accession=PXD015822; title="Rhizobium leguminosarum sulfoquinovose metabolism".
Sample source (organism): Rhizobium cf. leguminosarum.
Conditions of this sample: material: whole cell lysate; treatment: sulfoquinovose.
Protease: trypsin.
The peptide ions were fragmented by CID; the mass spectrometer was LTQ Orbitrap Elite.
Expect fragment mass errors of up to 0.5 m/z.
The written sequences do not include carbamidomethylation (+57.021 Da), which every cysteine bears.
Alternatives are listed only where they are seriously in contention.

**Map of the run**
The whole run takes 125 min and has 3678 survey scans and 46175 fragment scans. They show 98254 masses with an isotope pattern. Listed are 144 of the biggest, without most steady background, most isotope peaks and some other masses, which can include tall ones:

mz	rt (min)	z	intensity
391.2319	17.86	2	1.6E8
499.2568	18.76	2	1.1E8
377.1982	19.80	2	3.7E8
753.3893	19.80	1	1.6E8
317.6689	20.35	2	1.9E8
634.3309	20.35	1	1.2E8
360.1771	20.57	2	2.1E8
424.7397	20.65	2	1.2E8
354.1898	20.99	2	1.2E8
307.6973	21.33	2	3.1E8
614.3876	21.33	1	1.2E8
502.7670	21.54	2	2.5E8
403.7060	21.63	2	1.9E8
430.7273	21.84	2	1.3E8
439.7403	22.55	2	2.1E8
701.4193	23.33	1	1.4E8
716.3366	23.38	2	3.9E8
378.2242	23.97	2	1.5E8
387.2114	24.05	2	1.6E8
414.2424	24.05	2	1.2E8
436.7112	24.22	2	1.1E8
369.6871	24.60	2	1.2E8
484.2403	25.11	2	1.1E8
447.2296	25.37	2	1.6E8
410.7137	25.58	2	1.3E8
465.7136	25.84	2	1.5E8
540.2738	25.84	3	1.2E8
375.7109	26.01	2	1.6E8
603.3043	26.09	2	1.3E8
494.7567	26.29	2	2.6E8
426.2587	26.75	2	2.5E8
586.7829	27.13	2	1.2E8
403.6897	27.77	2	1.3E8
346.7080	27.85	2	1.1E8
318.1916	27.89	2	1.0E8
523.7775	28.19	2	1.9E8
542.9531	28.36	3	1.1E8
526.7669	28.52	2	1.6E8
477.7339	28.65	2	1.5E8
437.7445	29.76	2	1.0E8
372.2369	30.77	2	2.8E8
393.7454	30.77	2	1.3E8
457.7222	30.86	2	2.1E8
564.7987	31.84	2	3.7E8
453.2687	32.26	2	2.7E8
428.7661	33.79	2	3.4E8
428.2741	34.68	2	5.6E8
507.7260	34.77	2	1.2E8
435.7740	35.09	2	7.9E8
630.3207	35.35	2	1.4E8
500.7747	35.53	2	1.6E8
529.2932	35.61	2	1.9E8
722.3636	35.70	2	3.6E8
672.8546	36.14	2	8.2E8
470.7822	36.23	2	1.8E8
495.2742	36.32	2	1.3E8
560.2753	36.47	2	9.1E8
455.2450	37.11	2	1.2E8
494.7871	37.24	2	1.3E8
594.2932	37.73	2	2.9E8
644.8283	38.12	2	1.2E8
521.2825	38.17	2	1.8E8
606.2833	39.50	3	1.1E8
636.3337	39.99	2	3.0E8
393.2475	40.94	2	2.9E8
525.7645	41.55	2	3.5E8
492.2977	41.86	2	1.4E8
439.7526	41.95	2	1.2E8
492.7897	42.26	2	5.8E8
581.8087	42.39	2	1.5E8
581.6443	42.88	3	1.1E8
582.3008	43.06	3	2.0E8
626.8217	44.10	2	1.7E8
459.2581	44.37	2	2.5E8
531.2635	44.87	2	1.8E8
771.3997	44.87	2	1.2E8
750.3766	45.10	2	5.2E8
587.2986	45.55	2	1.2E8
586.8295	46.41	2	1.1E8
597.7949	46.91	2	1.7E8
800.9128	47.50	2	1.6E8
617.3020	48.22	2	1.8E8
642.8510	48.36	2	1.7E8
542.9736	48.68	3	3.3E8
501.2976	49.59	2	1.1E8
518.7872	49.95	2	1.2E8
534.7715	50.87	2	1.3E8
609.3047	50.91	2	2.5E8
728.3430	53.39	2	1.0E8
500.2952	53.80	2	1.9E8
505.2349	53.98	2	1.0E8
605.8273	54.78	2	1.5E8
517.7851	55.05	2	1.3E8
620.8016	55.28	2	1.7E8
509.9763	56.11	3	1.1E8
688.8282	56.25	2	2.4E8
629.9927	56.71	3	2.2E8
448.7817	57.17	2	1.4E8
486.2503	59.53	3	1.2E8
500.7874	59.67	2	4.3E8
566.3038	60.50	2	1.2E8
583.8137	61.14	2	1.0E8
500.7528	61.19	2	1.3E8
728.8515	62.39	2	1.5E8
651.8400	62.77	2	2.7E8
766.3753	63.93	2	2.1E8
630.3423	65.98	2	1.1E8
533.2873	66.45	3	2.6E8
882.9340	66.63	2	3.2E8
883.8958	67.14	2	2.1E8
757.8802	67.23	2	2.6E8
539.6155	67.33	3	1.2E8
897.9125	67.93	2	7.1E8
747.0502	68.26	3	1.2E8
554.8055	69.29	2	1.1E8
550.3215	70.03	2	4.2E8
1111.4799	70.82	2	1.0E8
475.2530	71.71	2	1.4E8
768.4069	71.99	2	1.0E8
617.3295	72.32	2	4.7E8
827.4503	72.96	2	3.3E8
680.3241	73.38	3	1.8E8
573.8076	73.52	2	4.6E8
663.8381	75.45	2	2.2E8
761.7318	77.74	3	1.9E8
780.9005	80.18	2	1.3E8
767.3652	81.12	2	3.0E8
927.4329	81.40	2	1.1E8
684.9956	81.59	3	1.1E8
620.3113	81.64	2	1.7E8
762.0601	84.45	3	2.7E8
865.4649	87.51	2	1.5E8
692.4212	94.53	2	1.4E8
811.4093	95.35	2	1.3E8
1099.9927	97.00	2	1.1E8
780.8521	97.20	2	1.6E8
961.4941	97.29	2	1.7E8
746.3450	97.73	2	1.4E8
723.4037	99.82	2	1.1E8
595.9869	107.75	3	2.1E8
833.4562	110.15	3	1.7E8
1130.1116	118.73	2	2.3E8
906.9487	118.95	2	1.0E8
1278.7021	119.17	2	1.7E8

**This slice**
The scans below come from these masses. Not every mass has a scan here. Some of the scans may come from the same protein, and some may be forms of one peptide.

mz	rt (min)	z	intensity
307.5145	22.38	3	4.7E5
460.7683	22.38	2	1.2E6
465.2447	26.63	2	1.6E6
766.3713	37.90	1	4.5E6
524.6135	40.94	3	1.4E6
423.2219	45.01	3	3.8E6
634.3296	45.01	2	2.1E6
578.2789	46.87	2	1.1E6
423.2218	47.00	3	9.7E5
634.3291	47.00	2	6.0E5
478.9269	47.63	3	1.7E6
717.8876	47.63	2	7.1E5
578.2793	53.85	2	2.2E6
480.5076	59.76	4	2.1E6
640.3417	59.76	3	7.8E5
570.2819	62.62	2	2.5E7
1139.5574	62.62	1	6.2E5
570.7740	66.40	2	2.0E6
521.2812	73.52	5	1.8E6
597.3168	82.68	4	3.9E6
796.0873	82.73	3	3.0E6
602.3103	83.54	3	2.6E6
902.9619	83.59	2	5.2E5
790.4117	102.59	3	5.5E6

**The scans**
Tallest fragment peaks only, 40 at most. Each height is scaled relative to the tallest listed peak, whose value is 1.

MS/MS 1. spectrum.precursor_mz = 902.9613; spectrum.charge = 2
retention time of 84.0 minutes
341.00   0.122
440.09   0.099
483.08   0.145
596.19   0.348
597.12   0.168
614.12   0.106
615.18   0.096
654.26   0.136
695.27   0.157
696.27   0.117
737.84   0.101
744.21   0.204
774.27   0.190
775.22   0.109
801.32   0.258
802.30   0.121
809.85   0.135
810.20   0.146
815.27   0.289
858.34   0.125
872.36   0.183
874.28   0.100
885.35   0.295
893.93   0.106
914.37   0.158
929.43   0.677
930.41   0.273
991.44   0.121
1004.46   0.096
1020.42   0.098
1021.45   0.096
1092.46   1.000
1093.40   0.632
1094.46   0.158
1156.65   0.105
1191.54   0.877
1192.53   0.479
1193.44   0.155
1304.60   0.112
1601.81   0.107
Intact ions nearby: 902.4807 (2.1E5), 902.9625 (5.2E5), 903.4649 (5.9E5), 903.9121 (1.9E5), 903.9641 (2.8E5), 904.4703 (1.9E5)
Peak labels:
y3: 341.00
y4: 440.09
b5-18: 483.08
b6-18 or y11(2+): 596.19
b6: 614.12
y6: 654.26
b7-18: 695.27
y14(2+): 774.27
y7: 801.32
y7+i: 802.30
y15(2+): 809.85
b8-18: 858.34
y8: 872.36
prec-18(2+): 893.93
y9: 929.43
y9+i: 930.41
b10: 1004.46
y10: 1092.46
y10+i: 1093.40
y11: 1191.54
y11+i: 1192.53
y12: 1304.60
b15: 1601.81
Putative peptide: SVAENIVYGAFDVVHGK (99%)
Source protein: Small ribosomal subunit protein uS7 (rpsG, A0A2K9Z0Z7, Rhizobium leguminosarum)

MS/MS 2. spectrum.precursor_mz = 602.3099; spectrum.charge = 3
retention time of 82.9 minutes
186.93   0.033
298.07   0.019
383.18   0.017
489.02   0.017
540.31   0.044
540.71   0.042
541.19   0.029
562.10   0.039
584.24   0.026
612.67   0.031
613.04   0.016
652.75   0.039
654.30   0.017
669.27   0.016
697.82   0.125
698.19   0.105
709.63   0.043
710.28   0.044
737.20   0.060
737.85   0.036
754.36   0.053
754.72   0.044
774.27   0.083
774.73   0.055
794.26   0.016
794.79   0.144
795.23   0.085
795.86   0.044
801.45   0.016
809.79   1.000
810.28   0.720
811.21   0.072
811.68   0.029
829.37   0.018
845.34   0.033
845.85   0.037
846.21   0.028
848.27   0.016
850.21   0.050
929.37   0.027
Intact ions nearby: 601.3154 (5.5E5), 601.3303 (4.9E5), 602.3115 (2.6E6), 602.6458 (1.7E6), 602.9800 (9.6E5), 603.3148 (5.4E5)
Same neutral mass as scan 1, in a different charge state. Recurring here: scan 1's y9, y14(2+) and y15(2+).
Peak labels:
y12(2+): 652.75
y14(2+): 774.27
y15(2+): 809.79
y9: 929.37
Putative peptide: SVAENIVYGAFDVVHGK (90%)
Source protein: Small ribosomal subunit protein uS7 (rpsG, A0A2K9Z0Z7, Rhizobium leguminosarum)

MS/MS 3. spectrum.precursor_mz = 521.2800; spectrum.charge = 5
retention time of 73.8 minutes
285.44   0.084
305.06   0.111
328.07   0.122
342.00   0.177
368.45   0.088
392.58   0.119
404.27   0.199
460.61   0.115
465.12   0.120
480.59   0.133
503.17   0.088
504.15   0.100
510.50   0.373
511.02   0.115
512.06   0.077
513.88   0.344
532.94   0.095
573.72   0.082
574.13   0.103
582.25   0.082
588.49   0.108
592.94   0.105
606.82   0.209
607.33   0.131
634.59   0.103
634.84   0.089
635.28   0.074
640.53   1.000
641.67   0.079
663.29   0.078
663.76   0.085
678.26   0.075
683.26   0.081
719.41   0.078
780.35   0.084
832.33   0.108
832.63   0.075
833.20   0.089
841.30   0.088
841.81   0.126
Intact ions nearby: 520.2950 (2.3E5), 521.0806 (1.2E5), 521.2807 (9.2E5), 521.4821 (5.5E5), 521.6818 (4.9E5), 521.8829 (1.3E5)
Peak labels:
y7(2+): 404.27
y16(3+): 606.82
y17(3+): 640.53
b12(2+): 663.76
y18(3+): 678.26
b6: 683.26
y6-17: 719.41
b15-18(2+): 832.63
b15(2+): 841.81
Putative peptide: SKQEPLTVFHSALENIAPHVEVR with an M+1 precursor (60%); else SKQEPLTVFHSALEN[Deamidated]IAPHVEVR (10%); else something else (30%)
The 1 Da shift has two readings: isotope or deamidation.
Source protein: Small ribosomal subunit protein uS7 (rpsG, A0A2K9Z0Z7, Rhizobium leguminosarum), if the peptide is right

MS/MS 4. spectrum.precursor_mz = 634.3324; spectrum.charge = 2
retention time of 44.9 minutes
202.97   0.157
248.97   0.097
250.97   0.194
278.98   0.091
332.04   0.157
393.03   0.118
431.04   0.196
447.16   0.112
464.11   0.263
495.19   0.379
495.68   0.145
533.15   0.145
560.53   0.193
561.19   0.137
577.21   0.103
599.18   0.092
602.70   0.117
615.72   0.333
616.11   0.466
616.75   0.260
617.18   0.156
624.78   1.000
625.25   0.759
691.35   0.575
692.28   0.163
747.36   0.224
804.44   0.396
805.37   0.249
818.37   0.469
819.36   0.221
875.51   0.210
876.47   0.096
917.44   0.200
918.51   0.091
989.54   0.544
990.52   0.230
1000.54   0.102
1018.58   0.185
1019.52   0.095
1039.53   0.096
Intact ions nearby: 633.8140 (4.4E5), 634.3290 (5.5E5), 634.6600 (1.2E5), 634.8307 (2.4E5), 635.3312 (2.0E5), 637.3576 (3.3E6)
Peak labels:
a2: 250.97
b2: 278.98
b3: 393.03
b4-17 or y4: 447.16
b4: 464.11
y9(2+): 495.19
b5: 577.21
prec-18(2+): 625.25
y6: 691.35
y6+i: 692.28
y7: 804.44
y7+i: 805.37
y8: 875.51
y8+i: 876.47
y9: 989.54
y9+i: 990.52
Putative peptide: FMNAIMLDGKK (99%)
Source protein: Small ribosomal subunit protein uS7 (rpsG, A0A2K9Z0Z7, Rhizobium leguminosarum)

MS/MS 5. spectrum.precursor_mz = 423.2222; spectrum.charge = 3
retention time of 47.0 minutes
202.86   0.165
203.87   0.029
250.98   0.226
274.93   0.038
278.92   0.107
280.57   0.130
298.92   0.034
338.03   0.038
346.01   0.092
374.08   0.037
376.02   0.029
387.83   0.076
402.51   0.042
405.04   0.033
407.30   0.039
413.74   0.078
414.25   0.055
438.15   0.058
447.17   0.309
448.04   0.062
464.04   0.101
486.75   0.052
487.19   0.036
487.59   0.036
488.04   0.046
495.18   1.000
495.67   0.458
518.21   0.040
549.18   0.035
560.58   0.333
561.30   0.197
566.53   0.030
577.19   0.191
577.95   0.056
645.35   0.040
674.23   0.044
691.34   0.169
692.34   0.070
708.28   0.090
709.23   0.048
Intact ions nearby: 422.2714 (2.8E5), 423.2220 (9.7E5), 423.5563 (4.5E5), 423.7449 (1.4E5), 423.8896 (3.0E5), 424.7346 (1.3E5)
The same neutral mass as scan 4, at another charge, but 2 min later. Shared peaks include scan 4's b2, b4, b5, y6 and y9(2+).
Peak labels:
a2: 250.98
b2: 278.92
y5(2+): 280.57
y6(2+) or b6-18(2+): 346.01
b3-17: 376.02
y8(2+): 438.15
y4: 447.17
y4+i: 448.04
b4: 464.04
y9(2+): 495.18
y10(2+): 560.58
b5: 577.19
y6: 691.34
y6+i: 692.34
b6: 708.28
b6+i: 709.23
Putative peptide: FMNAIMLDGKK (99%)
Source protein: Small ribosomal subunit protein uS7 (rpsG, A0A2K9Z0Z7, Rhizobium leguminosarum)

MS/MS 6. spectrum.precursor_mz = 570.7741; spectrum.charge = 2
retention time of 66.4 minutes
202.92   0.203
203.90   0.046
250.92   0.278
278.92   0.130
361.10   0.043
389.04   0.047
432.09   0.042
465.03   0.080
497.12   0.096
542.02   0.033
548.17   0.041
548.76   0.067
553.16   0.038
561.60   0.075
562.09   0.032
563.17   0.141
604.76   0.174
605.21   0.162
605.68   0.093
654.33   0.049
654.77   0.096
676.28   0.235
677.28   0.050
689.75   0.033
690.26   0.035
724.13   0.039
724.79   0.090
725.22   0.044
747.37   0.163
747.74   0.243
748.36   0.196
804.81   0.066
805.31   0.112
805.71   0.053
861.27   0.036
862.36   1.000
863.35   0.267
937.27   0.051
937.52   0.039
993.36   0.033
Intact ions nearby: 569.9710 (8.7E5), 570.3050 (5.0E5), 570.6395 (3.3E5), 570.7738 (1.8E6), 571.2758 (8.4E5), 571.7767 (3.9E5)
Peak labels:
a2: 250.92
b2: 278.92
y4: 432.09
b4: 465.03
y9(2+): 497.12
prec-18(2+): 561.60
y5: 563.17
y6: 676.28
y6+i: 677.28
y7: 747.37
b7-17: 805.31
y8: 862.36
y8+i: 863.35
b8: 937.27
y9: 993.36
Putative peptide: FMN[Deamidated]AIMLDGK (98%)
Source protein: Small ribosomal subunit protein uS7 (rpsG, A0A2K9Z0Z7, Rhizobium leguminosarum)

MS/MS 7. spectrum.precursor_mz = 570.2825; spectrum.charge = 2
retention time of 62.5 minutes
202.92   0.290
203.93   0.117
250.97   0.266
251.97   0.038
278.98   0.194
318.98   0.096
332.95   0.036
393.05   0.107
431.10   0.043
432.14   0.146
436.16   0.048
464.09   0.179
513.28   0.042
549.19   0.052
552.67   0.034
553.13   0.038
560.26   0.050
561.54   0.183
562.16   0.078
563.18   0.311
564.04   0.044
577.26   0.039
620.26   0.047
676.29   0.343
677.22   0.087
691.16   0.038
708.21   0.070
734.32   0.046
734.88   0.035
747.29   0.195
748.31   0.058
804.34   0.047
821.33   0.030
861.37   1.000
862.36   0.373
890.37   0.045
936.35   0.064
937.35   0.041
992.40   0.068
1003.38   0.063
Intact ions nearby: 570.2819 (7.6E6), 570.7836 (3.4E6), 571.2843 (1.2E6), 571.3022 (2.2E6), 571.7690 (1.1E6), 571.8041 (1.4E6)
Compared with scan 6, the neutral mass is about 0.98 Da lighter. The peaks in common include that scan's b2, y4, y5, y6 and y7.
Peak labels:
a2: 250.97
b2: 278.98
y3: 318.98
b3: 393.05
y8(2+): 431.10
y4: 432.14
a4: 436.16
b4: 464.09
a5: 549.19
b5-17: 560.26
y5: 563.18
y5+i: 564.04
b5: 577.26
y6: 676.29
y6+i: 677.22
b6-17: 691.16
b6: 708.21
y7: 747.29
y7+i: 748.31
b7-17: 804.34
b7: 821.33
y8: 861.37
y8+i: 862.36
b8: 936.35
b8+i: 937.35
y9: 992.40
Putative peptide: FMNAIMLDGK (99%)
Source protein: Small ribosomal subunit protein uS7 (rpsG, A0A2K9Z0Z7, Rhizobium leguminosarum)

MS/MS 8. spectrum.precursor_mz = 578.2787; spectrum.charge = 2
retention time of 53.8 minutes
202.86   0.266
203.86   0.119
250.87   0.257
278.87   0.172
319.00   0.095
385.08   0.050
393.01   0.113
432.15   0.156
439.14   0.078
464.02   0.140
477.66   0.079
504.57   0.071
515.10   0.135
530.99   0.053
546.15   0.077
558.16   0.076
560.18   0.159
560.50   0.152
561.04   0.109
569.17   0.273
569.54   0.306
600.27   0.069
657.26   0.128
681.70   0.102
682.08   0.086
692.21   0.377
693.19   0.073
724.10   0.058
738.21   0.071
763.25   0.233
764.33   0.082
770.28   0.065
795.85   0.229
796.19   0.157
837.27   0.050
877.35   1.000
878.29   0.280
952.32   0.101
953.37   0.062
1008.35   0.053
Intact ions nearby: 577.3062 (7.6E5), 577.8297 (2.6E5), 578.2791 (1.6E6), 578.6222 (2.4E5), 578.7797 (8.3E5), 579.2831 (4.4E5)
Compared with scan 7, this peptide measures about 15.99 Da heavier. The peaks in common include scan 7's b2, b3, b4, y3 and y4. Moved by the same mass: scan 7's b6 to 724.10, b7 to 837.27, b8 to 952.32, y6 to 692.21, y7 to 763.25.
Peak labels:
a2: 250.87
b2: 278.87
y3: 319.00
b3: 393.01
y4: 432.15
y8(2+): 439.14
b4: 464.02
y9(2+): 504.57
b5-17: 560.18
prec-18(2+): 569.54
y6: 692.21
y6+i: 693.19
b6: 724.10
y7: 763.25
y7+i: 764.33
b7: 837.27
y8: 877.35
y8+i: 878.29
b8: 952.32
b8+i: 953.37
y9: 1008.35
Putative peptide: FMNAIM[Oxidation]LDGK (99%)
Source protein: Small ribosomal subunit protein uS7 (rpsG, A0A2K9Z0Z7, Rhizobium leguminosarum)

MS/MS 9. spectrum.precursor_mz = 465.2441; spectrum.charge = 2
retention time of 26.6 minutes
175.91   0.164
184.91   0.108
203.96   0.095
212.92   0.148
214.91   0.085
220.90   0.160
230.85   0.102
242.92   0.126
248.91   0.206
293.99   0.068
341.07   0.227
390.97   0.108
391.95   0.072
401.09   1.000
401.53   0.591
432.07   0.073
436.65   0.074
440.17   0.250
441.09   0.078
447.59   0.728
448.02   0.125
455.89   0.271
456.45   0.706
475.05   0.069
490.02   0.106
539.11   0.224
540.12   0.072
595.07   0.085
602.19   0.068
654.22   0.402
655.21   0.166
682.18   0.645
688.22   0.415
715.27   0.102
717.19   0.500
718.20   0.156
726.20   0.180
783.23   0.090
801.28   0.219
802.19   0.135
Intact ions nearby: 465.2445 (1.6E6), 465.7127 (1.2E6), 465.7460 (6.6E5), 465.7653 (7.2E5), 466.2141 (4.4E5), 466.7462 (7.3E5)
Against scan 1, the neutral mass is about 875.43 Da lighter. The peaks in common include scan 1's y3, y4, y6 and y7. Shifted by that mass: that scan's b15 to 726.20 (b7 here).
Peak labels:
y2: 203.96
y3: 341.07
b4: 390.97
y7(2+): 401.09
y8(2+): 436.65
y4: 440.17
y4+i: 441.09
prec-18(2+): 456.45
b5: 490.02
y5: 539.11
y5+i: 540.12
y6: 654.22
y6+i: 655.21
b7: 726.20
b8: 783.23
y7: 801.28
y7+i: 802.19
Putative peptide: GAFDVVHGK (99%)
Source protein: Small ribosomal subunit protein uS7 (rpsG, A0A2K9Z0Z7, Rhizobium leguminosarum)

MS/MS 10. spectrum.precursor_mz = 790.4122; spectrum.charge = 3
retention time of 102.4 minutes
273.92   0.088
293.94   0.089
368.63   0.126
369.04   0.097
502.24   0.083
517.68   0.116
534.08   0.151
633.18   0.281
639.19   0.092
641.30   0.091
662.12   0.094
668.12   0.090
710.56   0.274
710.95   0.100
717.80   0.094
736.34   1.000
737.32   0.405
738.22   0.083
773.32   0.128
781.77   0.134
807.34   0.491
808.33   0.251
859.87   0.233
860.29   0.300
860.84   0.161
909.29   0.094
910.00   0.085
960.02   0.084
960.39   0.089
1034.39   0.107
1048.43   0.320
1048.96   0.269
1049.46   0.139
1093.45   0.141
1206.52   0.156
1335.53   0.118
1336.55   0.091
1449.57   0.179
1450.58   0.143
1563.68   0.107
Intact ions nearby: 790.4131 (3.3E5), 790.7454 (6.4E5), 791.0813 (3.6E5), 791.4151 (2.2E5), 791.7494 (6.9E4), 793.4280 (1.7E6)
Peak labels:
y6(2+): 368.63
y4: 502.24
y9(2+): 517.68
b5-18: 534.08
b6-18: 633.18
y5: 639.19
b12(2+): 668.12
y19(3+): 710.56
y13(2+): 717.80
y6: 736.34
y6+i: 737.32
b14-17(2+) or b14-18(2+): 773.32
b14(2+): 781.77
y7: 807.34
y7+i: 808.33
y15(2+): 860.29
y16(2+): 909.29
y17(2+): 960.39
y9: 1034.39
b19(2+): 1048.43
b10: 1093.45
b11: 1206.52
b12: 1335.53
b12+i: 1336.55
b13: 1449.57
b13+i: 1450.58
Putative peptide: [Gln->pyro-Glu]-QEPLTVFHSALENIAPHVEVR (99%)
Source protein: Small ribosomal subunit protein uS7 (rpsG, A0A2K9Z0Z7, Rhizobium leguminosarum)

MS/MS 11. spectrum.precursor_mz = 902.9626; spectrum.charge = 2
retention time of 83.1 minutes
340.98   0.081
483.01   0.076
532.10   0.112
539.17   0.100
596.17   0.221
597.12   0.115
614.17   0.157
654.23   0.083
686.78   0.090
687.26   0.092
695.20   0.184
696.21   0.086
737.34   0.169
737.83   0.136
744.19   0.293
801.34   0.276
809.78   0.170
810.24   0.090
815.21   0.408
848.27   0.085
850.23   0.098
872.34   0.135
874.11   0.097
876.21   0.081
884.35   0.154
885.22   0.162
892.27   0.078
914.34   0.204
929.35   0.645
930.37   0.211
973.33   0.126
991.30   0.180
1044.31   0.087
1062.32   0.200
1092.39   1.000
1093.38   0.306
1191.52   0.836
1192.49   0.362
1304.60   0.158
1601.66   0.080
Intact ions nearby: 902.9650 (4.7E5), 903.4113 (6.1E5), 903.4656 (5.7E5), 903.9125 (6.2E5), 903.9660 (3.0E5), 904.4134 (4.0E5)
Same precursor as scan 1. The peaks in common include that scan's y6, y7, y8, y9, y10, y11, y12 and y15(2+).
Peak labels:
y3: 340.98
b5-18: 483.01
y5: 539.17
b6-18: 596.17
b6: 614.17
y6: 654.23
b7-18: 695.20
y7: 801.34
y15(2+): 809.78
y8: 872.34
b8: 876.21
y9: 929.35
y9+i: 930.37
y10: 1092.39
y10+i: 1093.38
y11: 1191.52
y11+i: 1192.49
y12: 1304.60
b15: 1601.66
Putative peptide: SVAENIVYGAFDVVHGK (99%)
Source protein: Small ribosomal subunit protein uS7 (rpsG, A0A2K9Z0Z7, Rhizobium leguminosarum)

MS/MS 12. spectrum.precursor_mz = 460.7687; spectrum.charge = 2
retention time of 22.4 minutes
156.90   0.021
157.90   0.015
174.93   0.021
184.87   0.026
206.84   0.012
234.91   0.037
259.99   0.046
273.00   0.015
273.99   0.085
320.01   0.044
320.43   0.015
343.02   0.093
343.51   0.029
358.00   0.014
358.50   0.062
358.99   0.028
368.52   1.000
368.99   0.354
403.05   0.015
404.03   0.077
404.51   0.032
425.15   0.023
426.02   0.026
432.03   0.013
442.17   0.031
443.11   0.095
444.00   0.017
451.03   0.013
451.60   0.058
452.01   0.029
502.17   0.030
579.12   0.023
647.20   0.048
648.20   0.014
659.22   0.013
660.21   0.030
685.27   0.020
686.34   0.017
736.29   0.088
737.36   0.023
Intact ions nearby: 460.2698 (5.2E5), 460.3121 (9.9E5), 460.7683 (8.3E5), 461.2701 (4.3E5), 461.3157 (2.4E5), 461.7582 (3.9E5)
Relative to scan 10, the neutral mass is about 1448.69 Da lighter. The peaks in common include scan 10's y4, y6 and y6(2+).
Peak labels:
y1: 174.93
b2: 184.87
y2: 273.99
y5(2+): 320.01
y6(2+): 368.52
prec-18(2+): 451.60
y4: 502.17
b6: 647.20
b6+i: 648.20
y6: 736.29
y6+i: 737.36
Putative peptide: IAPHVEVR (99%)
Source protein: Small ribosomal subunit protein uS7 (rpsG, A0A2K9Z0Z7, Rhizobium leguminosarum)

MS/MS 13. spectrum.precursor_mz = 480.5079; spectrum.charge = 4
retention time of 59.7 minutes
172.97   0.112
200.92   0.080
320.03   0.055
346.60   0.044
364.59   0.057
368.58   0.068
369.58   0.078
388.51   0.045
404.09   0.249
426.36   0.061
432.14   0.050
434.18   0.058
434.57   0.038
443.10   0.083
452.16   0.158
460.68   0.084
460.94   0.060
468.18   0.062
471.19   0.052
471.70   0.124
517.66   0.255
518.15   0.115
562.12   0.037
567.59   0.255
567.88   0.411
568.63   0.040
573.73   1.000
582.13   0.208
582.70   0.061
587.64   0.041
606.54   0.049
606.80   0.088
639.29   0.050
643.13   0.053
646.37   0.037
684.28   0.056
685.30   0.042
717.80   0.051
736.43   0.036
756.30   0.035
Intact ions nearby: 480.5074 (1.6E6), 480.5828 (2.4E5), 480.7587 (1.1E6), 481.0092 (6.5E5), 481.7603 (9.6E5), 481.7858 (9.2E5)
Relative to scan 10, the neutral mass is about 450.21 Da lighter. The peaks in common include that scan's y5, y6, y9(2+) and y13(2+). Shifted by that mass, divided by the ion's charge: scan 10's b11 to 756.30 (b7 here), b12(2+) to 443.10 (b8(2+) here).
Peak labels:
a2: 172.97
y7(2+): 404.09
b8(2+): 443.10
y8-18(2+) or y8-17(2+): 452.16
y8(2+): 460.68
y9(2+): 517.66
y15-18(3+): 567.88
y15(3+): 573.73
y10(2+): 582.13
y16(3+): 606.80
y5: 639.29
y13(2+): 717.80
y6: 736.43
b7: 756.30
Putative peptide: TVFHSALENIAPHVEVR (99%)
Source protein: Small ribosomal subunit protein uS7 (rpsG, A0A2K9Z0Z7, Rhizobium leguminosarum)

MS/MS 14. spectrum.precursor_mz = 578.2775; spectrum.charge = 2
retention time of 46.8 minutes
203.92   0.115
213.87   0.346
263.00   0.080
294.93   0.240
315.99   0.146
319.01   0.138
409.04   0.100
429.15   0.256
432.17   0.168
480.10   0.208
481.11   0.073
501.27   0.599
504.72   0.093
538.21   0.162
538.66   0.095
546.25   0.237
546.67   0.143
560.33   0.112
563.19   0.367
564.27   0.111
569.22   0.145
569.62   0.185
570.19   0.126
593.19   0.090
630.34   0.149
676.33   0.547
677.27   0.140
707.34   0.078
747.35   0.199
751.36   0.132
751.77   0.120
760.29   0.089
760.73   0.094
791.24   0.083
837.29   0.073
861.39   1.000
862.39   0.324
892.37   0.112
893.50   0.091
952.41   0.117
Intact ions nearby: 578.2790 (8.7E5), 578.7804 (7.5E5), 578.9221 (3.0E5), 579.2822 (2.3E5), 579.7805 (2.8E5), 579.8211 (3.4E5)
Same precursor as scan 8, but 7 min earlier. A modification may sit on another residue here, which would move the fragments between the two sites. Recurring here: scan 8's b7, b8, y3, y4 and y9(2+).
Peak labels:
y2: 203.92
b2: 294.93
y3: 319.01
b3: 409.04
y4: 432.17
b4: 480.10
b4+i: 481.11
y9(2+): 504.72
y5: 563.19
y5+i: 564.27
prec-18(2+): 569.22
b5: 593.19
y6: 676.33
y6+i: 677.27
b6-17: 707.34
y7: 747.35
b7: 837.29
y8: 861.39
y8+i: 862.39
b8: 952.41
Putative peptide: FM[Oxidation]NAIMLDGK (99%)
Source protein: Small ribosomal subunit protein uS7 (rpsG, A0A2K9Z0Z7, Rhizobium leguminosarum)

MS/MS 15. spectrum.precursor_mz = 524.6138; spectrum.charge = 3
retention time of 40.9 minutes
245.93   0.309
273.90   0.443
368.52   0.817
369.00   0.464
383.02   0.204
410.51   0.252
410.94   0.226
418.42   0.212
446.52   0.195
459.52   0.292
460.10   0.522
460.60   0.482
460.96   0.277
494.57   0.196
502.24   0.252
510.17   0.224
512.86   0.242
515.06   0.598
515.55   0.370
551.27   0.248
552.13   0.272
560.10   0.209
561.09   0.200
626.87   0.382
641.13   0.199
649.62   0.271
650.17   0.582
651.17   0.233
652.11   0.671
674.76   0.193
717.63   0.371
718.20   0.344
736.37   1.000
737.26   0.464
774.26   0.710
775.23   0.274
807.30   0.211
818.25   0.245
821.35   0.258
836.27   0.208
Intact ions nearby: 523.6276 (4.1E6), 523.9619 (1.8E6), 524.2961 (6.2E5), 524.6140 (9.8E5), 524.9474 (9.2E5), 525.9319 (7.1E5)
Against scan 13, the neutral mass is about 347.18 Da lighter. Shared peaks include scan 13's y6, y8(2+) and y13(2+).
Peak labels:
y2: 273.90
y8(2+): 460.60
y4: 502.24
a5: 510.17
b12(2+): 650.17
b6: 652.11
y12(2+): 674.76
y13(2+): 717.63
y6: 736.37
y6+i: 737.26
y7: 807.30
b8: 836.27
Putative peptide: HSALENIAPHVEVR (99%)
Source protein: Small ribosomal subunit protein uS7 (rpsG, A0A2K9Z0Z7, Rhizobium leguminosarum)

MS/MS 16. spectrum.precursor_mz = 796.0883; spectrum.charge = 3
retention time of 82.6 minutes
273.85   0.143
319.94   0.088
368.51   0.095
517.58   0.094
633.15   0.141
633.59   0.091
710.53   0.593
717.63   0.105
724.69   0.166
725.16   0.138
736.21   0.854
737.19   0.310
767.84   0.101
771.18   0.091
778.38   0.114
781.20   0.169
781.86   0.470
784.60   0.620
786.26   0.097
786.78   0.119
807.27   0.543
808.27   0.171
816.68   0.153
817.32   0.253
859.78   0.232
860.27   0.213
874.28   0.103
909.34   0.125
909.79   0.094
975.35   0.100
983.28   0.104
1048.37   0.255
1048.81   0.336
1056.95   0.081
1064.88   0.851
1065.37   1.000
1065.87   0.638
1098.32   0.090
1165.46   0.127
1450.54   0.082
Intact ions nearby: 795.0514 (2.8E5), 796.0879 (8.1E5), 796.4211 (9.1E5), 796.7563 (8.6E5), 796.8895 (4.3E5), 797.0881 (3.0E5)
Compared with scan 10, the neutral mass is about 17.03 Da heavier. Recurring here: scan 10's y6, y6(2+), y7, y9(2+), y13(2+), y16(2+) and y19(3+). Moved by the same mass, divided by the ion's charge: that scan's b19(2+) to 1056.95.
Peak labels:
y2: 273.85
y5(2+): 319.94
y6(2+): 368.51
y9(2+): 517.58
y19(3+): 710.53
y13(2+): 717.63
b13-18(2+): 724.69
y6: 736.21
y6+i: 737.19
b14-18(2+): 781.20
y14(2+): 786.78
y7: 807.27
y7+i: 808.27
b15-18(2+): 816.68
y15(2+): 859.78
b16(2+): 874.28
y16(2+): 909.34
b18-18(2+): 983.28
b19-17(2+) or b19-18(2+): 1048.37
b19(2+): 1056.95
y19(2+): 1065.37
Putative peptide: QEPLTVFHSALENIAPHVEVR (99%)
Source protein: Small ribosomal subunit protein uS7 (rpsG, A0A2K9Z0Z7, Rhizobium leguminosarum)

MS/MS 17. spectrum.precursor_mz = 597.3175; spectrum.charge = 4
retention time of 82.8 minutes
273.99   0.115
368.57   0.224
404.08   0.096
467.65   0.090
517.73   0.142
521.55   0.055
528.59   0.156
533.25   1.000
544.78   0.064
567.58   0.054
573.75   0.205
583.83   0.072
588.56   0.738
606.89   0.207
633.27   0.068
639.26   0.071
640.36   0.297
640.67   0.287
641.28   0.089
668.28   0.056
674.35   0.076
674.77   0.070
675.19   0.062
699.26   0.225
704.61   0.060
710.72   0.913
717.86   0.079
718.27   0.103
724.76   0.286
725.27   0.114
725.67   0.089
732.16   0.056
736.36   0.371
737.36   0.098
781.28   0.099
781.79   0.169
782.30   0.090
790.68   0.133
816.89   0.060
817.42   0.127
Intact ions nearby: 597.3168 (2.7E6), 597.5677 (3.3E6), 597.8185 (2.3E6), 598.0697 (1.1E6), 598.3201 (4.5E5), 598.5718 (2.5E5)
The same neutral mass as scan 16, in a different charge state and at about the same time. The peaks in common include scan 16's y2, y6, y13(2+) and y19(3+).
Peak labels:
y2: 273.99
y16(3+): 606.89
y5: 639.26
y17(3+): 640.67
b6: 668.28
y12(2+): 674.35
y19(3+): 710.72
y13(2+): 717.86
y6: 736.36
y6+i: 737.36
b14(2+): 790.68
b15-18(2+): 816.89
Putative peptide: QEPLTVFHSALENIAPHVEVR (99%)
Source protein: Small ribosomal subunit protein uS7 (rpsG, A0A2K9Z0Z7, Rhizobium leguminosarum)

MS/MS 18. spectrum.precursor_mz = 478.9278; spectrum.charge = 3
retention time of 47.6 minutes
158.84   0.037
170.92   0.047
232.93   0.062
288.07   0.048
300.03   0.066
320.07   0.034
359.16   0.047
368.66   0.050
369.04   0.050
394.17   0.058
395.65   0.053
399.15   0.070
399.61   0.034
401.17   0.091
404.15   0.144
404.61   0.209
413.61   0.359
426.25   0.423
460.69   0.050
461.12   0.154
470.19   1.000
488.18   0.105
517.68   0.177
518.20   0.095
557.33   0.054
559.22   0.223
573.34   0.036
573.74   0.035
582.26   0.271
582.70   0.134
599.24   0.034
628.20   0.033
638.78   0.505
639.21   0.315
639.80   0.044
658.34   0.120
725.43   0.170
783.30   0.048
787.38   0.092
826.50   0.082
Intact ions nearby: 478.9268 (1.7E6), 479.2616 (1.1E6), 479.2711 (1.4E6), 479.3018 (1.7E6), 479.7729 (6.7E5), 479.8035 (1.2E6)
Relative to scan 13, the neutral mass is about 484.24 Da lighter. Shared peaks include that scan's y8(2+), y9(2+) and y10(2+).
Peak labels:
y6(2+): 368.66
b4: 401.17
y7(2+): 404.61
y11(3+): 426.25
y8(2+): 461.12
y9(2+): 517.68
y10(2+): 582.26
b6: 628.20
y11(2+): 638.78
Putative peptide: SALENIAPHVEVR (99%)
Source protein: Small ribosomal subunit protein uS7 (rpsG, A0A2K9Z0Z7, Rhizobium leguminosarum)

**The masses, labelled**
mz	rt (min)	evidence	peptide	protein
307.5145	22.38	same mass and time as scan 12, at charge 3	IAPHVEVR	rpsG
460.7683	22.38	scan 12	IAPHVEVR	rpsG
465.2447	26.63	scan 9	GAFDVVHGK	rpsG
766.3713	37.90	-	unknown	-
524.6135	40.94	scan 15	HSALENIAPHVEVR	rpsG
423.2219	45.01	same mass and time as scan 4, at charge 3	FMNAIMLDGKK	rpsG
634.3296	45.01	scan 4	FMNAIMLDGKK	rpsG
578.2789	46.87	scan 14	FM[Oxidation]NAIMLDGK	rpsG
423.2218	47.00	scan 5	FMNAIMLDGKK	rpsG
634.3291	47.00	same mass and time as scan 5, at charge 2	FMNAIMLDGKK	rpsG
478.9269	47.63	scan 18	SALENIAPHVEVR	rpsG
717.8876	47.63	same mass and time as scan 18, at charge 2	SALENIAPHVEVR	rpsG
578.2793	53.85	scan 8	FMNAIM[Oxidation]LDGK	rpsG
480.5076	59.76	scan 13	TVFHSALENIAPHVEVR	rpsG
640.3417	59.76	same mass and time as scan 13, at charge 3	TVFHSALENIAPHVEVR	rpsG
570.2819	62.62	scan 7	FMNAIMLDGK	rpsG
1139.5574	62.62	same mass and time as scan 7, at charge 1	FMNAIMLDGK	rpsG
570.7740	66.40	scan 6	FMN[Deamidated]AIMLDGK	rpsG
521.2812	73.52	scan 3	SKQEPLTVFHSALENIAPHVEVR with an M+1 precursor (uncertain)	rpsG, if the peptide is right
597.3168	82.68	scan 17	QEPLTVFHSALENIAPHVEVR	rpsG
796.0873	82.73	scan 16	QEPLTVFHSALENIAPHVEVR	rpsG
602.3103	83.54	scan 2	SVAENIVYGAFDVVHGK	rpsG
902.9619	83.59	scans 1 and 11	SVAENIVYGAFDVVHGK	rpsG
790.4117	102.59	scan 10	[Gln->pyro-Glu]-QEPLTVFHSALENIAPHVEVR	rpsG

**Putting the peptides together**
- Scans 1, 2, 4, 5, 6, 7, 8, 9, 10, 11, 12, 13, 14, 15, 16, 17 and 18: 9 peptides of Small ribosomal subunit protein uS7 (rpsG, A0A2K9Z0Z7, Rhizobium leguminosarum). These scans cover residues 26-53 and 56-76 of its 156 residues. Scan 3 may belong here too.